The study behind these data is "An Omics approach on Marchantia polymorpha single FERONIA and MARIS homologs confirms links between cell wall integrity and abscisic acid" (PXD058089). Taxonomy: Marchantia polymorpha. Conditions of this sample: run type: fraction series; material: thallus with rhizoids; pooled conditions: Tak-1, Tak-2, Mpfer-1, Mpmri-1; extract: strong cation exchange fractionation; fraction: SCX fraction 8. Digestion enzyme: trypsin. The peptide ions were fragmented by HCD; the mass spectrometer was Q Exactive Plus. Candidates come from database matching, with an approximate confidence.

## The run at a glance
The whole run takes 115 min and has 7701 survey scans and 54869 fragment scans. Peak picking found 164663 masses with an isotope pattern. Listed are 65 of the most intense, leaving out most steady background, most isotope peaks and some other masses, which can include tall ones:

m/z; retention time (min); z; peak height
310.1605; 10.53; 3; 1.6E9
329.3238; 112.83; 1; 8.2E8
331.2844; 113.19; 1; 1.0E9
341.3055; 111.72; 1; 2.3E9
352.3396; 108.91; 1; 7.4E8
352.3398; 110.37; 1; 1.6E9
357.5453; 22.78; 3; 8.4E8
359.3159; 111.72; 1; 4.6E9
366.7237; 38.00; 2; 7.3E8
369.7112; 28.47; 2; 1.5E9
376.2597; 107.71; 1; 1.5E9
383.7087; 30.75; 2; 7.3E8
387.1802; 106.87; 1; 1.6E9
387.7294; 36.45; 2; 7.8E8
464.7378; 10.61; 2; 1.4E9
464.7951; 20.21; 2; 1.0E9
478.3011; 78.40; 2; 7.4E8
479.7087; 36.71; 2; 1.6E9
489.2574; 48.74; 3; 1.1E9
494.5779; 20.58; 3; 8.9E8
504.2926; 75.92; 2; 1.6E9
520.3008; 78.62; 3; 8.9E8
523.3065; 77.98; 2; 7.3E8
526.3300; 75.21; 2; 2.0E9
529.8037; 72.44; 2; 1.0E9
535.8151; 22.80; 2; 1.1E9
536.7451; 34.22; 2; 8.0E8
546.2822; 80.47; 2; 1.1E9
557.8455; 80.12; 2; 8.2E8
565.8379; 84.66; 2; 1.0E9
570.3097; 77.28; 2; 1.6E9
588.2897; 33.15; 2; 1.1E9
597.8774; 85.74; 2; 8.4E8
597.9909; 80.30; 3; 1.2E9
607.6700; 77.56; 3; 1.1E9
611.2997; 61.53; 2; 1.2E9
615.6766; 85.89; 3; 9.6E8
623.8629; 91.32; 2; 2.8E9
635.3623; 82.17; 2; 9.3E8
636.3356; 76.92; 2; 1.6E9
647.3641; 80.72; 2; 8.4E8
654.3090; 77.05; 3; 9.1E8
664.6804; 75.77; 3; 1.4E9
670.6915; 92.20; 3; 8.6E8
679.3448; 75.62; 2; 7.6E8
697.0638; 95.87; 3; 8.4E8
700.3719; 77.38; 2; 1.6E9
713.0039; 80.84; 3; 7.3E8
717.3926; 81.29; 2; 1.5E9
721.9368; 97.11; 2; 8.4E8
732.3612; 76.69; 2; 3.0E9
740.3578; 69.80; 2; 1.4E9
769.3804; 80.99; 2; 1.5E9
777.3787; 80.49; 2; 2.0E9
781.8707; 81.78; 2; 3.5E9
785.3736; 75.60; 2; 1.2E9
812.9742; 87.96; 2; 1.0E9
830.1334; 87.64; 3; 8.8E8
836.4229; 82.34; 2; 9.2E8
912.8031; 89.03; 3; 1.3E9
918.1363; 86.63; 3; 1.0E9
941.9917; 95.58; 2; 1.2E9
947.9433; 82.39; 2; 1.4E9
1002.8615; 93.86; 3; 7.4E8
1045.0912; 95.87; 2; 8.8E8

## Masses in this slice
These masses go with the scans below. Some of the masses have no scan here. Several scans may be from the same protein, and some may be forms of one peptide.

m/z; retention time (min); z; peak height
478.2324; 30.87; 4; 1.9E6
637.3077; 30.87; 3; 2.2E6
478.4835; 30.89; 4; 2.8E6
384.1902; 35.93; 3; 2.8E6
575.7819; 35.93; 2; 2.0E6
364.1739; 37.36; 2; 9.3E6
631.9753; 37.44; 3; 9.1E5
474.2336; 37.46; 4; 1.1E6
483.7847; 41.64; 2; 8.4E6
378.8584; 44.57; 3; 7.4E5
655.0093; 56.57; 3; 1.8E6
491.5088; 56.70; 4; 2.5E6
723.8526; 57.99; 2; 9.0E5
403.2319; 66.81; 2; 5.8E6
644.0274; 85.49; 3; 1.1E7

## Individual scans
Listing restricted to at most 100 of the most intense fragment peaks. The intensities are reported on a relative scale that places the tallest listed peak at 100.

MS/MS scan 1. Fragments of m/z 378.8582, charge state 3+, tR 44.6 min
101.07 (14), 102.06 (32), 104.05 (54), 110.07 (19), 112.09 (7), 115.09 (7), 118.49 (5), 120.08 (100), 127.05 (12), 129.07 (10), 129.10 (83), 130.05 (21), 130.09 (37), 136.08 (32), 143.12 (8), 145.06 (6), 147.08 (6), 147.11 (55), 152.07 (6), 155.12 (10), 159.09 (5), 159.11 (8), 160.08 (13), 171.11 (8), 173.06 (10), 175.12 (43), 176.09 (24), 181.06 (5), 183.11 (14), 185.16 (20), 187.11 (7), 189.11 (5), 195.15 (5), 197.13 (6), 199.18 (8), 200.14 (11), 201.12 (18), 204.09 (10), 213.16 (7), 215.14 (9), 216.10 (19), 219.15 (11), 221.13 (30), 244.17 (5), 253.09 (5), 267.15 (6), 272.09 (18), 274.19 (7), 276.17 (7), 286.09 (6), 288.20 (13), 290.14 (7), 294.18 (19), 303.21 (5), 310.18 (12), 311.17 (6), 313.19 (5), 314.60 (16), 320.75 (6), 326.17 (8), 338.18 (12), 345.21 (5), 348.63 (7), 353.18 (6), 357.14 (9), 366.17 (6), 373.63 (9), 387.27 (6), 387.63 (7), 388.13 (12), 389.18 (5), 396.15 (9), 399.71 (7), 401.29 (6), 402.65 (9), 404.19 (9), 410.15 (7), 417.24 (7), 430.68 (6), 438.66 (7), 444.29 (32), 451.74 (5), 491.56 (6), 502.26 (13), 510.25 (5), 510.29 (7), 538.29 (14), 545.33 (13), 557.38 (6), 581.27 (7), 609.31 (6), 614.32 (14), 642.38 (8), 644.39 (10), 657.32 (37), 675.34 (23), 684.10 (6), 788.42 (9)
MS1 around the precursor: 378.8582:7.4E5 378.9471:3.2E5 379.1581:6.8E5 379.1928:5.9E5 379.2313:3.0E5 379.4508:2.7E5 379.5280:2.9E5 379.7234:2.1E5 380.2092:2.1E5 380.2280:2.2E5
ID: MTNLHDIYK - 0.99
Protein: non-specific serine/threonine protein kinase (AXG93_2752s1760, A0A176VUW8)
Marked peaks: M immonium = 104.05, H immonium = 110.07, y1-H2O = 129.10, y1-NH3 = 130.09, Y immonium = 136.08, y2-NH3++ = 147.08, y1 = 147.11, y2 = 310.18, y5++ = 338.18, int. LHD = 366.17, y7++ = 451.74, y8++ = 502.26, y4 = 538.29, y5 = 675.34, y6 = 788.42

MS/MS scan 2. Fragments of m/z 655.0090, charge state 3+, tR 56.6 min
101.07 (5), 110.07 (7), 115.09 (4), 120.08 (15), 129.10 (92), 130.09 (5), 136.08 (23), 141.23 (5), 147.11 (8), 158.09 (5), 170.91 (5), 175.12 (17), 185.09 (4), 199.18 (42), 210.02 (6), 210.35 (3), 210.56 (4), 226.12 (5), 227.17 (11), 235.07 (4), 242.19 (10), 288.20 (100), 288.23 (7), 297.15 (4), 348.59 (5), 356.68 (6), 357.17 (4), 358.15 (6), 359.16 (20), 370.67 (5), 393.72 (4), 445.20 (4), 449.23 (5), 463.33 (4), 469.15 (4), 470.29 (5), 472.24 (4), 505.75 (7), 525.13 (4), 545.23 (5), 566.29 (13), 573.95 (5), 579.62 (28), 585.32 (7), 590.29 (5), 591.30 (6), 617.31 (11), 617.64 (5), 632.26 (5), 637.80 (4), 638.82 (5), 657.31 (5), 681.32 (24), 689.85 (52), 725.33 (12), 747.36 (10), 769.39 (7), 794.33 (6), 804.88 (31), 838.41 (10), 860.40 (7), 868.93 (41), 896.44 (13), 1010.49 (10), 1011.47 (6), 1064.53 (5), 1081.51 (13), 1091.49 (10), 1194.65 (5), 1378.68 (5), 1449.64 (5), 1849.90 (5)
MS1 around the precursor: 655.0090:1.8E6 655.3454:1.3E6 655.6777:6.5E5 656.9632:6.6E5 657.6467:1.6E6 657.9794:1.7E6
ID: LLKDDPSLANSKDYDLR - 0.99
Protein: non-specific serine/threonine protein kinase (AXG93_2752s1760, A0A176VUW8)
Marked peaks: Y immonium = 136.08, y1-NH3 = 158.09, y1 = 175.12, int. PS = 185.09, a2 = 199.18, b2 = 227.17, int. LK = 242.19, y2 = 288.20, int. KDD = 359.16, b4 = 470.29, int. LKDD = 472.24, y8++ = 505.75, y4 = 566.29, y15+++ = 579.62, b5 = 585.32, y16+++ = 617.31, y5 = 681.32, y12++ = 689.85, y13++ = 747.36, b7 = 769.39, y14++ = 804.88, b15++ = 838.41, y15-NH3++ = 860.40, y15++ = 868.93, y7 = 896.44, y8 = 1010.49, y9 = 1081.51, y12 = 1378.68, y16 = 1849.90

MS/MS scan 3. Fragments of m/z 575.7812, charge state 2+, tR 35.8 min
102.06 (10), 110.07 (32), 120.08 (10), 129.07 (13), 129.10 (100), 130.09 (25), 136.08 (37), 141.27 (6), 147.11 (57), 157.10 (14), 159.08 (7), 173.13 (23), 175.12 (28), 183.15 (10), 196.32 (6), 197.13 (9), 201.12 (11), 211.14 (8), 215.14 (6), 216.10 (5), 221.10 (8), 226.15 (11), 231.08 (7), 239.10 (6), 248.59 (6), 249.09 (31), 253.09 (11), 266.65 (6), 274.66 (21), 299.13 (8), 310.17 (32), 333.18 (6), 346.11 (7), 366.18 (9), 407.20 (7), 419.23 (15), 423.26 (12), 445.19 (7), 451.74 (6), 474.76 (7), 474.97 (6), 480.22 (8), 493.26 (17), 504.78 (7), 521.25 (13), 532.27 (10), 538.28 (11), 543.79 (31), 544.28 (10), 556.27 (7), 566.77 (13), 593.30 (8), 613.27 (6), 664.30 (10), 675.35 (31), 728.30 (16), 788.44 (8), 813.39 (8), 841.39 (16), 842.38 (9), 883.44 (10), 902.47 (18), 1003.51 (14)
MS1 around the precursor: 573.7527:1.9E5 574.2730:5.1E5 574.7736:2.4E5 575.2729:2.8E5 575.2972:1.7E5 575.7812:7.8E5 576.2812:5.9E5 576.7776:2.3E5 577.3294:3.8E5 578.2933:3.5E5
Against scan 1, the neutral mass is about 16.00 Da heavier. Recurring here: that scan's y1, y2, y4, y5, y6 and y7++.
ID: M[Oxidation]TNLHDIYK - 0.99
Protein: non-specific serine/threonine protein kinase (AXG93_2752s1760, A0A176VUW8)
Marked peaks: H immonium = 110.07, y1-H2O = 129.10, y1-NH3 = 130.09, Y immonium = 136.08, y1 = 147.11, int. TN = 216.10, a2 = 221.10, b2-H2O = 231.08, b2 = 249.09, int. HD = 253.09, y2 = 310.17, b3-NH3 = 346.11, int. LHD = 366.18, y3 = 423.26, y7++ = 451.74, int. NLHD = 480.22, y8-H2O++ = 493.26, y4-NH3 = 521.25, y4 = 538.28, precursor-H2O++ = 566.77, b5 = 613.27, b6-CH4SO = 664.30, y5 = 675.35, b6 = 728.30, y6 = 788.44, a7 = 813.39, b7 = 841.39, y7 = 902.47, y8 = 1003.51

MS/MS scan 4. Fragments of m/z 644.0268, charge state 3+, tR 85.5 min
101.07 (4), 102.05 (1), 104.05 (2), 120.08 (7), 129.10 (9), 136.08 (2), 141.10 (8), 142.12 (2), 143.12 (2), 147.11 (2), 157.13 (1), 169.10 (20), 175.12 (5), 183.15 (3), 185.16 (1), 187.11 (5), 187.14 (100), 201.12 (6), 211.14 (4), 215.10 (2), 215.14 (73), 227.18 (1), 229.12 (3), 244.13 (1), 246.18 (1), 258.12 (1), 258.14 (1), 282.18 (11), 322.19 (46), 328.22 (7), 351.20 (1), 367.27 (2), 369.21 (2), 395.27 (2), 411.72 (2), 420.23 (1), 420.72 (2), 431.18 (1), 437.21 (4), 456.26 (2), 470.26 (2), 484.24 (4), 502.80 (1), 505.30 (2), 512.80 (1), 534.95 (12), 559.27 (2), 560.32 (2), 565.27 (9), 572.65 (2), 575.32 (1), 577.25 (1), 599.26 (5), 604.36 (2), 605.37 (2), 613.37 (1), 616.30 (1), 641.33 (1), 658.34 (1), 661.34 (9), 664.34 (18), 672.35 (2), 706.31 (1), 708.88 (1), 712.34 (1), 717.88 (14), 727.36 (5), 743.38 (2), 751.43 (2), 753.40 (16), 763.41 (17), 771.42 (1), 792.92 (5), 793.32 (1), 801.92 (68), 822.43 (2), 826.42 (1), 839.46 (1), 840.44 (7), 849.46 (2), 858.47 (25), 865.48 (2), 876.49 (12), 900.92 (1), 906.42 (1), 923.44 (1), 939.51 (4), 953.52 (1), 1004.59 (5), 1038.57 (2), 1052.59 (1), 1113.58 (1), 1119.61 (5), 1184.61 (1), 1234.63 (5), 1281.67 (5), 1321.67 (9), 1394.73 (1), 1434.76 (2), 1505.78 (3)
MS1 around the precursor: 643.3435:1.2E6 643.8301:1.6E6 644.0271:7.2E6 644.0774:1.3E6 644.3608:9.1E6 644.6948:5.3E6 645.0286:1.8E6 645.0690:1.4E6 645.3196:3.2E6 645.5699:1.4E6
ID: TILPALSDDKLVVQDFR - 0.99
Protein: non-specific serine/threonine protein kinase (AXG93_2752s1760, A0A176VUW8)
Marked peaks: Q immonium = 101.07, F immonium = 120.08, int. PA-CO = 141.10, int. PA = 169.10, y1 = 175.12, int. LP-CO = 183.15, a2 = 187.14, int. LS = 201.12, int. LP = 211.14, b2 = 215.14, int. IL = 227.18, int. DK = 244.13, int. LPA = 282.18, y2 = 322.19, b3 = 328.22, int. PALS = 369.21, int. ILPA = 395.27, int. LSDD = 431.18, y3 = 437.21, int. PALSD = 484.24, y8++ = 502.80, y14+++ = 534.95, y9++ = 560.32, y4 = 565.27, y15+++ = 572.65, int. PALSDD = 599.26, y11++ = 661.34, y5 = 664.34, y12-H2O++ = 708.88, y12++ = 717.88, y13++ = 753.40, y6 = 763.41, y14-H2O++ = 792.92, y14++ = 801.92, y15-H2O++ = 849.46, y15++ = 858.47, y7 = 876.49, y8 = 1004.59, y9 = 1119.61, y10 = 1234.63, y11 = 1321.67, y12 = 1434.76, y13 = 1505.78
Probable co-eluting peptide: FTVNTATSAGLNFVTTGVK, charge 3, m/z 643.34; its peaks: y1 = 147.11, y2 = 246.18, y5 = 505.30, y6 = 604.36, y7 = 751.43, y8 = 865.48

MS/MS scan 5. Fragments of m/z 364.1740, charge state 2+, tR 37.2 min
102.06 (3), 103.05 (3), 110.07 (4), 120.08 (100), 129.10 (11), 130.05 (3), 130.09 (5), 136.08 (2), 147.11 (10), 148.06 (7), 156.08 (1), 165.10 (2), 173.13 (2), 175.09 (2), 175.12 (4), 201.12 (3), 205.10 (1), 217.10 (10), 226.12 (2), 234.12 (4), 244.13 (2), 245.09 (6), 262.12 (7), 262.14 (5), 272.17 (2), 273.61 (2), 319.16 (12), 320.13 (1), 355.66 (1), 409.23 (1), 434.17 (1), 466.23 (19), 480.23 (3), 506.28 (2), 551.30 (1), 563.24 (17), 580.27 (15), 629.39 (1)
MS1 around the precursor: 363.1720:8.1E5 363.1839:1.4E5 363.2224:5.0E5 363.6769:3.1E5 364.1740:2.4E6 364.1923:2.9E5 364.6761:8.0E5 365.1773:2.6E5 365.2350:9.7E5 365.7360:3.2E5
ID: no peptide assigned

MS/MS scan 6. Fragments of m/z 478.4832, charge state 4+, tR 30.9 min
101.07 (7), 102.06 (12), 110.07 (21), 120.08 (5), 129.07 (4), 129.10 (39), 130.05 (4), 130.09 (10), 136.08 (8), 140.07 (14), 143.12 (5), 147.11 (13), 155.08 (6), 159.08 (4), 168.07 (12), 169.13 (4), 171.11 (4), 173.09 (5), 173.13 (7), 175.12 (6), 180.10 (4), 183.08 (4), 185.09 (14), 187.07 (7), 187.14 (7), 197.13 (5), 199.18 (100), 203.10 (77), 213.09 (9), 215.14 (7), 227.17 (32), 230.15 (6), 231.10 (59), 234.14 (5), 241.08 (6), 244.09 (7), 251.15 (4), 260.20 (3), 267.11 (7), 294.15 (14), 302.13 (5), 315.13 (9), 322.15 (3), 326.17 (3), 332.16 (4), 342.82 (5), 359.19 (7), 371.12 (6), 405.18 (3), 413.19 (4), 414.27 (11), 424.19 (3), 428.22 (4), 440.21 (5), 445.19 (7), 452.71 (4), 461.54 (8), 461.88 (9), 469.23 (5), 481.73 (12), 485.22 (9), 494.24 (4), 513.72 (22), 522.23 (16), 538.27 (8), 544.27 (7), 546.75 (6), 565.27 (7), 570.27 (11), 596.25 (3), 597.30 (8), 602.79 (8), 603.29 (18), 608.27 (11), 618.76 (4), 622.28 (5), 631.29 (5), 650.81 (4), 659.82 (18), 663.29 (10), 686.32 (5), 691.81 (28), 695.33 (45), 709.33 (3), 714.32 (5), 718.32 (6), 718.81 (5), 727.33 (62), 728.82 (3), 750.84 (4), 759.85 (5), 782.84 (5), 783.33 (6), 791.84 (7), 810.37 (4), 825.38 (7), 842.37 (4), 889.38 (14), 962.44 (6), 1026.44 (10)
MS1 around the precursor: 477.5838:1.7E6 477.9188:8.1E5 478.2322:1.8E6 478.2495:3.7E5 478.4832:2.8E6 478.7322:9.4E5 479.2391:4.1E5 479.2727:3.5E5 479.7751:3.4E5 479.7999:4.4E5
ID: LLTEAGGEIHGSHGQEM[Oxidation]K isolated at M+1 - 0.99
Protein: non-specific serine/threonine protein kinase (AXG93_2752s1760, A0A176VUW8)
Marked peaks: Q immonium = 101.07, E immonium = 102.06, H immonium = 110.07, y1-H2O = 129.10, y1-NH3 = 130.09, y1 = 147.11, a2 = 199.18, b2 = 227.17, y2-CH4SO = 230.15, int. GGE = 244.09, y2 = 294.15, int. TEA = 302.13, int. GQE = 315.13, y9+++ = 342.82, y3-CH4SO = 359.19, y3-H2O = 405.18, y8++ = 445.19, y13+++ = 461.54, y13+++ 13C = 461.88, y9-CH4SO++ = 481.73, y14+++ = 485.22, y9++ = 513.72, y10-CH4SO++ = 538.27, y10++ = 570.27, y5 = 608.27, y12++ = 663.29, y13++ = 691.81, y14-CH4SO++ = 695.33, y14-H2O++ = 718.32, y14-NH3++ = 718.81, y14++ = 727.33, y15-CH4SO++ = 759.85, y15-H2O++ = 782.84, y15-NH3++ = 783.33, y15++ = 791.84, y8-CH4SO = 825.38, y16++ = 842.37, y8 = 889.38, y9-CH4SO = 962.44, y9 = 1026.44

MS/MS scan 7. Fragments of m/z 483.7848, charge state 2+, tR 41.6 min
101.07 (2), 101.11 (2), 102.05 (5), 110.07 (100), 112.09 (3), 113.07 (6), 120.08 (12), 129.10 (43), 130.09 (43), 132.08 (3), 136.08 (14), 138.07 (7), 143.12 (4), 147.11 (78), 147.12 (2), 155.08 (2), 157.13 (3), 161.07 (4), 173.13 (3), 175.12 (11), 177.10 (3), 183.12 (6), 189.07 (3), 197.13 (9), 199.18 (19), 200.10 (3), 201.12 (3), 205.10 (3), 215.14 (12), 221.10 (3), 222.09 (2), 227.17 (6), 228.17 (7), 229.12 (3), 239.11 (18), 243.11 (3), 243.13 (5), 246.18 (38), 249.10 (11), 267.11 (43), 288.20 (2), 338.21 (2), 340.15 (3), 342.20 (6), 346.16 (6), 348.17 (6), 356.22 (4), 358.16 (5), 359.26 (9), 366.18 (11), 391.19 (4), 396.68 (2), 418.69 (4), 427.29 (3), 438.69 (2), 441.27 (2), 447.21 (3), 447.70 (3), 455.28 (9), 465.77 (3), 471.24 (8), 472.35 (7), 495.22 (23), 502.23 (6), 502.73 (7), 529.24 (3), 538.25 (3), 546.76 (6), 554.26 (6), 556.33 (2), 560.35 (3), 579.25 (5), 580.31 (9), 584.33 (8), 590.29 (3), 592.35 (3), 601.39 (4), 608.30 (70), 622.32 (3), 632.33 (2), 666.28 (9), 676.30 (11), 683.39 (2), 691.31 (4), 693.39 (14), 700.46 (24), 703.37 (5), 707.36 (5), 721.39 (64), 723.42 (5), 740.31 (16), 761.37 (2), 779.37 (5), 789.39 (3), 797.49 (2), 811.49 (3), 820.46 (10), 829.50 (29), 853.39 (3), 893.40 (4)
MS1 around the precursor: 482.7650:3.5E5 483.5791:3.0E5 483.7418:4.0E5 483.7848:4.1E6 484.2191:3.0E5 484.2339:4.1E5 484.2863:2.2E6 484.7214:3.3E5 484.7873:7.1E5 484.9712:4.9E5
ID: HEVELLVK - 0.99
Protein: non-specific serine/threonine protein kinase (AXG93_2752s1760, A0A176VUW8)
Marked peaks: K immonium = 101.11, E immonium = 102.05, H immonium = 110.07, y1-H2O = 129.10, y1-NH3 = 130.09, y1 = 147.11, int. LL-CO = 199.18, int. EV-CO = 201.12, int. EL-CO = 215.14, int. LL = 227.17, y2-H2O = 228.17, int. EV = 229.12, a2 = 239.11, int. EL = 243.13, y2 = 246.18, b2-H2O = 249.10, b2 = 267.11, int. ELL-H2O = 338.21, int. EVE-H2O = 340.15, int. VEL = 342.20, b3-H2O = 348.17, int. ELL = 356.22, int. EVE = 358.16, y3 = 359.26, b3 = 366.18, int. VELL = 455.28, int. EVEL = 471.24, y4 = 472.35, b4 = 495.22, a5 = 580.31, b5-H2O = 590.29, y5 = 601.39, b5 = 608.30, a6 = 693.39, y6 = 700.46, b6-H2O = 703.37, b6 = 721.39, y7-H2O = 811.49, b7 = 820.46, y7 = 829.50

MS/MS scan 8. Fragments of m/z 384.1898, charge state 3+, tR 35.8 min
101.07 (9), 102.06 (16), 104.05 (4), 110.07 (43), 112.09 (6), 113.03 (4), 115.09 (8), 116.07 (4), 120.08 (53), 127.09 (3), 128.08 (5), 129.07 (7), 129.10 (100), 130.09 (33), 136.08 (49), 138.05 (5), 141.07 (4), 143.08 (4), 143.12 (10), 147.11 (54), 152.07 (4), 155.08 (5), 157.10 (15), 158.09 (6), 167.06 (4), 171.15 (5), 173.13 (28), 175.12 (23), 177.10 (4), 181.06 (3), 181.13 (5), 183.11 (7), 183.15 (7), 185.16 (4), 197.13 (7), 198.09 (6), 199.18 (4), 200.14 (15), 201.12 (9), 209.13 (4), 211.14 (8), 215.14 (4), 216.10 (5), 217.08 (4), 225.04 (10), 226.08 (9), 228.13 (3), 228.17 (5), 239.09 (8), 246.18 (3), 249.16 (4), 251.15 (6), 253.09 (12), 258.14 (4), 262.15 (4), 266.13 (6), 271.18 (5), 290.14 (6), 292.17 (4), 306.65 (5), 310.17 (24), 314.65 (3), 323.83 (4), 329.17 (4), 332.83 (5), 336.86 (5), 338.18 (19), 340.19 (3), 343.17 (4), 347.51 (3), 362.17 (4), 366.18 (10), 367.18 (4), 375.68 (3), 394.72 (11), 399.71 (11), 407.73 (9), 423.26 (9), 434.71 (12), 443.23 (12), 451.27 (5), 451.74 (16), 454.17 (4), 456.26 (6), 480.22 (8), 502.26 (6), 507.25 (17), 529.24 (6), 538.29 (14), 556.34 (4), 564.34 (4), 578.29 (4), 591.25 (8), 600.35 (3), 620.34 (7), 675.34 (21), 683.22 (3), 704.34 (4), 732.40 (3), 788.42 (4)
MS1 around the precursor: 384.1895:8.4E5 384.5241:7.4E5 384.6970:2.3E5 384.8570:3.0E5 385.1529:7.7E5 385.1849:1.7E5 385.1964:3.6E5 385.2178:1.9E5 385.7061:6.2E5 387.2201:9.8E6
Same neutral mass as scan 3, in a different charge state and at about the same time. The peaks in common include that scan's y1, y2, y3, y4, y5, y6 and y7++.
ID: M[Oxidation]TNLHDIYK - 0.99
Protein: non-specific serine/threonine protein kinase (AXG93_2752s1760, A0A176VUW8)
Marked peaks: M immonium = 104.05, H immonium = 110.07, y1-H2O = 129.10, y1-NH3 = 130.09, Y immonium = 136.08, y1 = 147.11, y2-H2O = 292.17, y2 = 310.17, y5-H2O++ = 329.17, y5++ = 338.18, int. LHD = 366.18, y6++ = 394.72, y3 = 423.26, y7-NH3++ = 443.23, y7++ = 451.74, int. NLHD = 480.22, y8++ = 502.26, int. HDIY = 529.24, y4 = 538.29, y5 = 675.34, y6 = 788.42

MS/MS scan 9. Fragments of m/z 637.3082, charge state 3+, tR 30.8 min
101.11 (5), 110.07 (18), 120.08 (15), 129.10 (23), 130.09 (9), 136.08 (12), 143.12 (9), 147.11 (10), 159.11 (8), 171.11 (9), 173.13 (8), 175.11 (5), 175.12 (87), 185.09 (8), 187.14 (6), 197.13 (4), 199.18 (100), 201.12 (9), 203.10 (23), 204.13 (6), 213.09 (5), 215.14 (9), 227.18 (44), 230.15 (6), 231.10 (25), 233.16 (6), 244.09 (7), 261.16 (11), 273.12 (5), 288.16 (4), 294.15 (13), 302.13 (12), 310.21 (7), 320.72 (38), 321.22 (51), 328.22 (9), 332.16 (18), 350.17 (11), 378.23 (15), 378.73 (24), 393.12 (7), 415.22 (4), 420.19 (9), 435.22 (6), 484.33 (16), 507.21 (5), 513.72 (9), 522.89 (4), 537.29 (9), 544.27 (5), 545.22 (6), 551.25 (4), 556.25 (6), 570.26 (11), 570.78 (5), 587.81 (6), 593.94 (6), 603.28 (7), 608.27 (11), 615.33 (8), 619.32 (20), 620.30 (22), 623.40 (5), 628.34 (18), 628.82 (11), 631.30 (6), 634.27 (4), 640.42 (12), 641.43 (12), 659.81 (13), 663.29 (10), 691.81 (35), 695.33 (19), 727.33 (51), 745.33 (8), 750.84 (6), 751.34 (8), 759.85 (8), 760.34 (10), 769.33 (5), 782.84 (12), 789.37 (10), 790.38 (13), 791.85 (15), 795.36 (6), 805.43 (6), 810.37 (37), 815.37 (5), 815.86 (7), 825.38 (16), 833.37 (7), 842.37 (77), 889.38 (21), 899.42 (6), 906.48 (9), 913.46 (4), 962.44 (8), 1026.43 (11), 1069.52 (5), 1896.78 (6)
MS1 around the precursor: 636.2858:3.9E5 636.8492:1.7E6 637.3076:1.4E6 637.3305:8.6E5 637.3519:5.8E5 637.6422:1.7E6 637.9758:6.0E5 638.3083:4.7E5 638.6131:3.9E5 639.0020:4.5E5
ID: LLTEAGGEIHGSHGQEM[Oxidation]K - 0.99
Protein: non-specific serine/threonine protein kinase (AXG93_2752s1760, A0A176VUW8)
Marked peaks: K immonium = 101.11, H immonium = 110.07, y1-H2O = 129.10, y1-NH3 = 130.09, y1 = 147.11, a2 = 199.18, b2 = 227.18, y2-CH4SO = 230.15, int. GGE = 244.09, y2 = 294.15, int. TEA = 302.13, b3-H2O = 310.21, b3 = 328.22, int. LTEA = 415.22, y9++ = 513.72, y5-CH4SO = 544.27, y4 = 551.25, y10++ = 570.26, y5 = 608.27, precursor-H2O+++ = 631.30, y13-CH4SO++ = 659.81, y12++ = 663.29, y13++ = 691.81, y14-CH4SO++ = 695.33, y14++ = 727.33, y6 = 745.33, y15-CH4SO++ = 759.85, y15-CH4SO++ 13C = 760.34, y15-H2O++ = 782.84, y15++ = 791.85, y16-CH4SO++ = 810.37, y8-CH4SO = 825.38, y16-H2O++ = 833.37, y16++ = 842.37, y8 = 889.38, y9-CH4SO = 962.44, y9 = 1026.43

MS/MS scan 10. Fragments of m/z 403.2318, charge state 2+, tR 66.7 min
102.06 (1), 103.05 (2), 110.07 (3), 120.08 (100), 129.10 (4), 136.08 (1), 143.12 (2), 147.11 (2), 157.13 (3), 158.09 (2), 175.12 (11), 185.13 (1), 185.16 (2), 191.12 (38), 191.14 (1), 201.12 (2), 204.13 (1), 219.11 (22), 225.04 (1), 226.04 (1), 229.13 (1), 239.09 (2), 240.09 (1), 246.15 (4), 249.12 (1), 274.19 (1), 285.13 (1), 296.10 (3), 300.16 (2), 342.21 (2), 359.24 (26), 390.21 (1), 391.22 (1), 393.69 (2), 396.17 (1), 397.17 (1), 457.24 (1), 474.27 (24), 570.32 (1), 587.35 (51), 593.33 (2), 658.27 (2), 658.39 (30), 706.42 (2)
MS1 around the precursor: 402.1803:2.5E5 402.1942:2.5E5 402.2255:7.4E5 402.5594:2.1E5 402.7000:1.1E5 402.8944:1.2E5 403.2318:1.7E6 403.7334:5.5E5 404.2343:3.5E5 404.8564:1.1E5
ID: FALDIAR - 0.99
Protein: non-specific serine/threonine protein kinase (AXG93_2752s1760, A0A176VUW8)
Marked peaks: F immonium = 120.08, int. AL-CO = 157.13, y1-NH3 = 158.09, y1 = 175.12, int. AL = 185.13, a2 = 191.12, b2 = 219.11, y2-NH3 = 229.13, y2 = 246.15, int. ALD = 300.16, y3 = 359.24, y4-NH3 = 457.24, y4 = 474.27, y5-NH3 = 570.32, y5 = 587.35, y6 = 658.39

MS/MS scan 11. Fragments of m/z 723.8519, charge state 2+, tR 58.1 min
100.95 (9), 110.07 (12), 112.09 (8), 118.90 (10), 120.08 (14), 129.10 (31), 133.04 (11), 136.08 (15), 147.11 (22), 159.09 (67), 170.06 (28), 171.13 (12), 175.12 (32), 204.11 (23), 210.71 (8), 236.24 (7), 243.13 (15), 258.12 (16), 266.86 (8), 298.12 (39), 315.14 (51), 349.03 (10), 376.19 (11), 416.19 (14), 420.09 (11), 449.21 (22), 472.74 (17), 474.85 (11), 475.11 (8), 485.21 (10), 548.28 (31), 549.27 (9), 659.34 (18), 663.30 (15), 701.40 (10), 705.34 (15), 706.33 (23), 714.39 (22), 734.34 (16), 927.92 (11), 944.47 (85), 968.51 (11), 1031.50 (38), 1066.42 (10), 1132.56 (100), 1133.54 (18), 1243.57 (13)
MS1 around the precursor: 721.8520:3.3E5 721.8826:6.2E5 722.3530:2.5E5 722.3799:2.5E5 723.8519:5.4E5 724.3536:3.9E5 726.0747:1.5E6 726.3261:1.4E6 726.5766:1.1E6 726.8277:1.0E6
ID: WQTSPLADATNSR - 0.99
Protein: non-specific serine/threonine protein kinase (AXG93_2752s1760, A0A176VUW8)
Marked peaks: R-NH3 immonium = 112.09, W immonium = 159.09, y1 = 175.12, b2-NH3 = 298.12, b2 = 315.14, y3 = 376.19, b3 = 416.19, y9++ = 472.74, b4-H2O = 485.21, y5 = 548.28, y6 = 663.30, y7 = 734.34, y9 = 944.47, y10 = 1031.50, y11 = 1132.56

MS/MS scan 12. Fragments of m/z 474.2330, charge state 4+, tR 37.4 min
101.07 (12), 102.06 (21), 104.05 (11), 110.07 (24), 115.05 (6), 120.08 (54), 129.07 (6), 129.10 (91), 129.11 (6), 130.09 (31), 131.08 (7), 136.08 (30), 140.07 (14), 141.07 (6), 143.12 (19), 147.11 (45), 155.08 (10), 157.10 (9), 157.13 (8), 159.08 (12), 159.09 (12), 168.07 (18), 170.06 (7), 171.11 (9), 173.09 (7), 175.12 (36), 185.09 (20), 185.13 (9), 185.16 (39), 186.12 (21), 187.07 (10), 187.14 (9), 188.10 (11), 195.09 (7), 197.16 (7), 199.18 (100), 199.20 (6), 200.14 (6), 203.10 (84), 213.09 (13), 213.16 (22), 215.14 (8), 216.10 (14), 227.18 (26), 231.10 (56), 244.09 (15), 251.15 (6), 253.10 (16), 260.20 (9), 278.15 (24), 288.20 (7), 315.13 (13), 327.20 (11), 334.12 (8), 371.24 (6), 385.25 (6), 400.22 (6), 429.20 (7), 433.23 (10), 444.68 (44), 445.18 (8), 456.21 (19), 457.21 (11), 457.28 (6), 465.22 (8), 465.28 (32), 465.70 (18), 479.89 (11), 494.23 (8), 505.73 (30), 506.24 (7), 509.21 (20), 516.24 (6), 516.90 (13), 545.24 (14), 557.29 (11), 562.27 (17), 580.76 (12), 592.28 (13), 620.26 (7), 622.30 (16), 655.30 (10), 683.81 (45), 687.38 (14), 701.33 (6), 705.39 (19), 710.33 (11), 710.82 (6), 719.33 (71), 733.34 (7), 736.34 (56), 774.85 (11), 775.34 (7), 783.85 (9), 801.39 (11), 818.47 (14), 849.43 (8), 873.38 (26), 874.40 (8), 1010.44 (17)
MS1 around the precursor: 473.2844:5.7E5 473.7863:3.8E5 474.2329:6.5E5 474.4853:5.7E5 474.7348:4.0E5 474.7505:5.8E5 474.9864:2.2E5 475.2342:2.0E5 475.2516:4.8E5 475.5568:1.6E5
Against scan 9, this peptide measures about 16.00 Da lighter. Recurring here: scan 9's b2 and y1. Moved by the same mass, divided by the ion's charge: scan 9's y2 to 278.15, y5 to 592.28, y8 to 873.38, y9 to 1010.44, y9++ to 505.73.
ID: LLTEAGGEIHGSHGQEMK - 0.99
Protein: non-specific serine/threonine protein kinase (AXG93_2752s1760, A0A176VUW8)
Marked peaks: Q immonium = 101.07, E immonium = 102.06, M immonium = 104.05, H immonium = 110.07, y1-H2O = 129.10, y1-NH3 = 130.09, y1 = 147.11, a2 = 199.18, b2 = 227.18, int. GGE = 244.09, y2 = 278.15, int. GQE = 315.13, y13+++ = 456.21, y14+++ = 479.89, y9++ = 505.73, y10++ = 562.27, y5 = 592.28, y12++ = 655.30, y13++ = 683.81, y14-H2O++ = 710.33, y14-NH3++ = 710.82, y14++ = 719.33, y15-H2O++ = 774.85, y15-NH3++ = 775.34, y15++ = 783.85, y8 = 873.38, b17++ = 874.40, y9 = 1010.44

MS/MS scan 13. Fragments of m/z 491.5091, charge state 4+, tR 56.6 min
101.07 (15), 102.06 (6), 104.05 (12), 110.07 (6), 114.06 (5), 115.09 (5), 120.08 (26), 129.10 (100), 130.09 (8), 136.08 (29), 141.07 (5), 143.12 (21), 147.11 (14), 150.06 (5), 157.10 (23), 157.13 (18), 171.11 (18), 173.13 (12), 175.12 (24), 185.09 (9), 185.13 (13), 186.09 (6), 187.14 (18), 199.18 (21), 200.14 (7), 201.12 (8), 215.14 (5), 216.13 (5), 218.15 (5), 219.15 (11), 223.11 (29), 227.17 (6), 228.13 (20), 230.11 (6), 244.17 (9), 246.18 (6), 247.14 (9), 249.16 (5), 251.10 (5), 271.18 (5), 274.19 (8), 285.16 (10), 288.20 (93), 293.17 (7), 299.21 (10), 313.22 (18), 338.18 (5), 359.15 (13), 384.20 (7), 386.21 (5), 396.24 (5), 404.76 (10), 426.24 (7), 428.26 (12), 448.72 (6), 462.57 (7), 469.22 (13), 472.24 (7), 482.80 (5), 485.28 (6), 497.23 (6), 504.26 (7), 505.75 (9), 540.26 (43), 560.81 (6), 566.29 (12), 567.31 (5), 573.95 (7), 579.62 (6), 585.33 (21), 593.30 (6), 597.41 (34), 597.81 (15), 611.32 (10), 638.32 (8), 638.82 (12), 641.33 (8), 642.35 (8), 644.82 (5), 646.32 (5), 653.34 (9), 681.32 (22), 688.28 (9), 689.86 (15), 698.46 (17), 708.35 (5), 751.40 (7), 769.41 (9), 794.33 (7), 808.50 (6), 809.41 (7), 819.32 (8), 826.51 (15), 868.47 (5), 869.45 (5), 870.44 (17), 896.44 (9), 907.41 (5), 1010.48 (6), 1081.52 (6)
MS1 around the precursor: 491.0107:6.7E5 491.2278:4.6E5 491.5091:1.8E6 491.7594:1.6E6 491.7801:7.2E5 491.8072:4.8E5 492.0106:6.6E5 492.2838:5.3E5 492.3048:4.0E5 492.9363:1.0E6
The same neutral mass as scan 2, at another charge and at about the same time. The peaks in common include that scan's y4, y5, y7, y8, y8++, y9, y12++ and y15+++.
ID: LLKDDPSLANSKDYDLR - 0.99
Protein: non-specific serine/threonine protein kinase (AXG93_2752s1760, A0A176VUW8)
Marked peaks: Y immonium = 136.08, y1 = 175.12, a2 = 199.18, b2 = 227.17, y2-NH3 = 271.18, y2 = 288.20, b5++ = 293.17, int. KDD = 359.15, y3-NH3 = 386.21, y7++ = 448.72, int. LKDD = 472.24, y8-NH3++ = 497.23, y8++ = 505.75, y4 = 566.29, b5-H2O = 567.31, y15+++ = 579.62, b5 = 585.33, y10++ = 597.81, y11++ = 641.33, y5 = 681.32, y12++ = 689.86, b7-H2O = 751.40, b7 = 769.41, y6 = 809.41, y7 = 896.44, y8 = 1010.48, y9 = 1081.52

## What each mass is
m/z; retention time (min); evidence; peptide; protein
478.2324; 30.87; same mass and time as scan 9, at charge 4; LLTEAGGEIHGSHGQEM[Oxidation]K; non-specific serine/threonine protein kinase (A0A176VUW8)
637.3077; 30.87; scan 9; LLTEAGGEIHGSHGQEM[Oxidation]K; non-specific serine/threonine protein kinase (A0A176VUW8)
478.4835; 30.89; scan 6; LLTEAGGEIHGSHGQEM[Oxidation]K isolated at M+1; non-specific serine/threonine protein kinase (A0A176VUW8)
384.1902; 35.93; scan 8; M[Oxidation]TNLHDIYK; non-specific serine/threonine protein kinase (A0A176VUW8)
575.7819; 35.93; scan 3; M[Oxidation]TNLHDIYK; non-specific serine/threonine protein kinase (A0A176VUW8)
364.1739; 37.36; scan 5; unlabelled; -
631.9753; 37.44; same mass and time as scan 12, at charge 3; LLTEAGGEIHGSHGQEMK; non-specific serine/threonine protein kinase (A0A176VUW8)
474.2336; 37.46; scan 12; LLTEAGGEIHGSHGQEMK; non-specific serine/threonine protein kinase (A0A176VUW8)
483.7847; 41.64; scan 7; HEVELLVK; non-specific serine/threonine protein kinase (A0A176VUW8)
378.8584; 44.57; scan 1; MTNLHDIYK; non-specific serine/threonine protein kinase (A0A176VUW8)
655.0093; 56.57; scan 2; LLKDDPSLANSKDYDLR; non-specific serine/threonine protein kinase (A0A176VUW8)
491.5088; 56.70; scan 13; LLKDDPSLANSKDYDLR; non-specific serine/threonine protein kinase (A0A176VUW8)
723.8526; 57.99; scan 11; WQTSPLADATNSR; non-specific serine/threonine protein kinase (A0A176VUW8)
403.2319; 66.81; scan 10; FALDIAR; non-specific serine/threonine protein kinase (A0A176VUW8)
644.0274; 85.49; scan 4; TILPALSDDKLVVQDFR; non-specific serine/threonine protein kinase (A0A176VUW8)

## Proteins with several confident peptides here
- Scans 1, 2, 3, 4, 6, 7, 8, 9, 10, 11, 12 and 13: 7 peptides of non-specific serine/threonine protein kinase (AXG93_2752s1760, A0A176VUW8). These scans cover residues 69-85, 116-128, 135-152, 201-225, 274-280 and 323-331 of its 498 residues.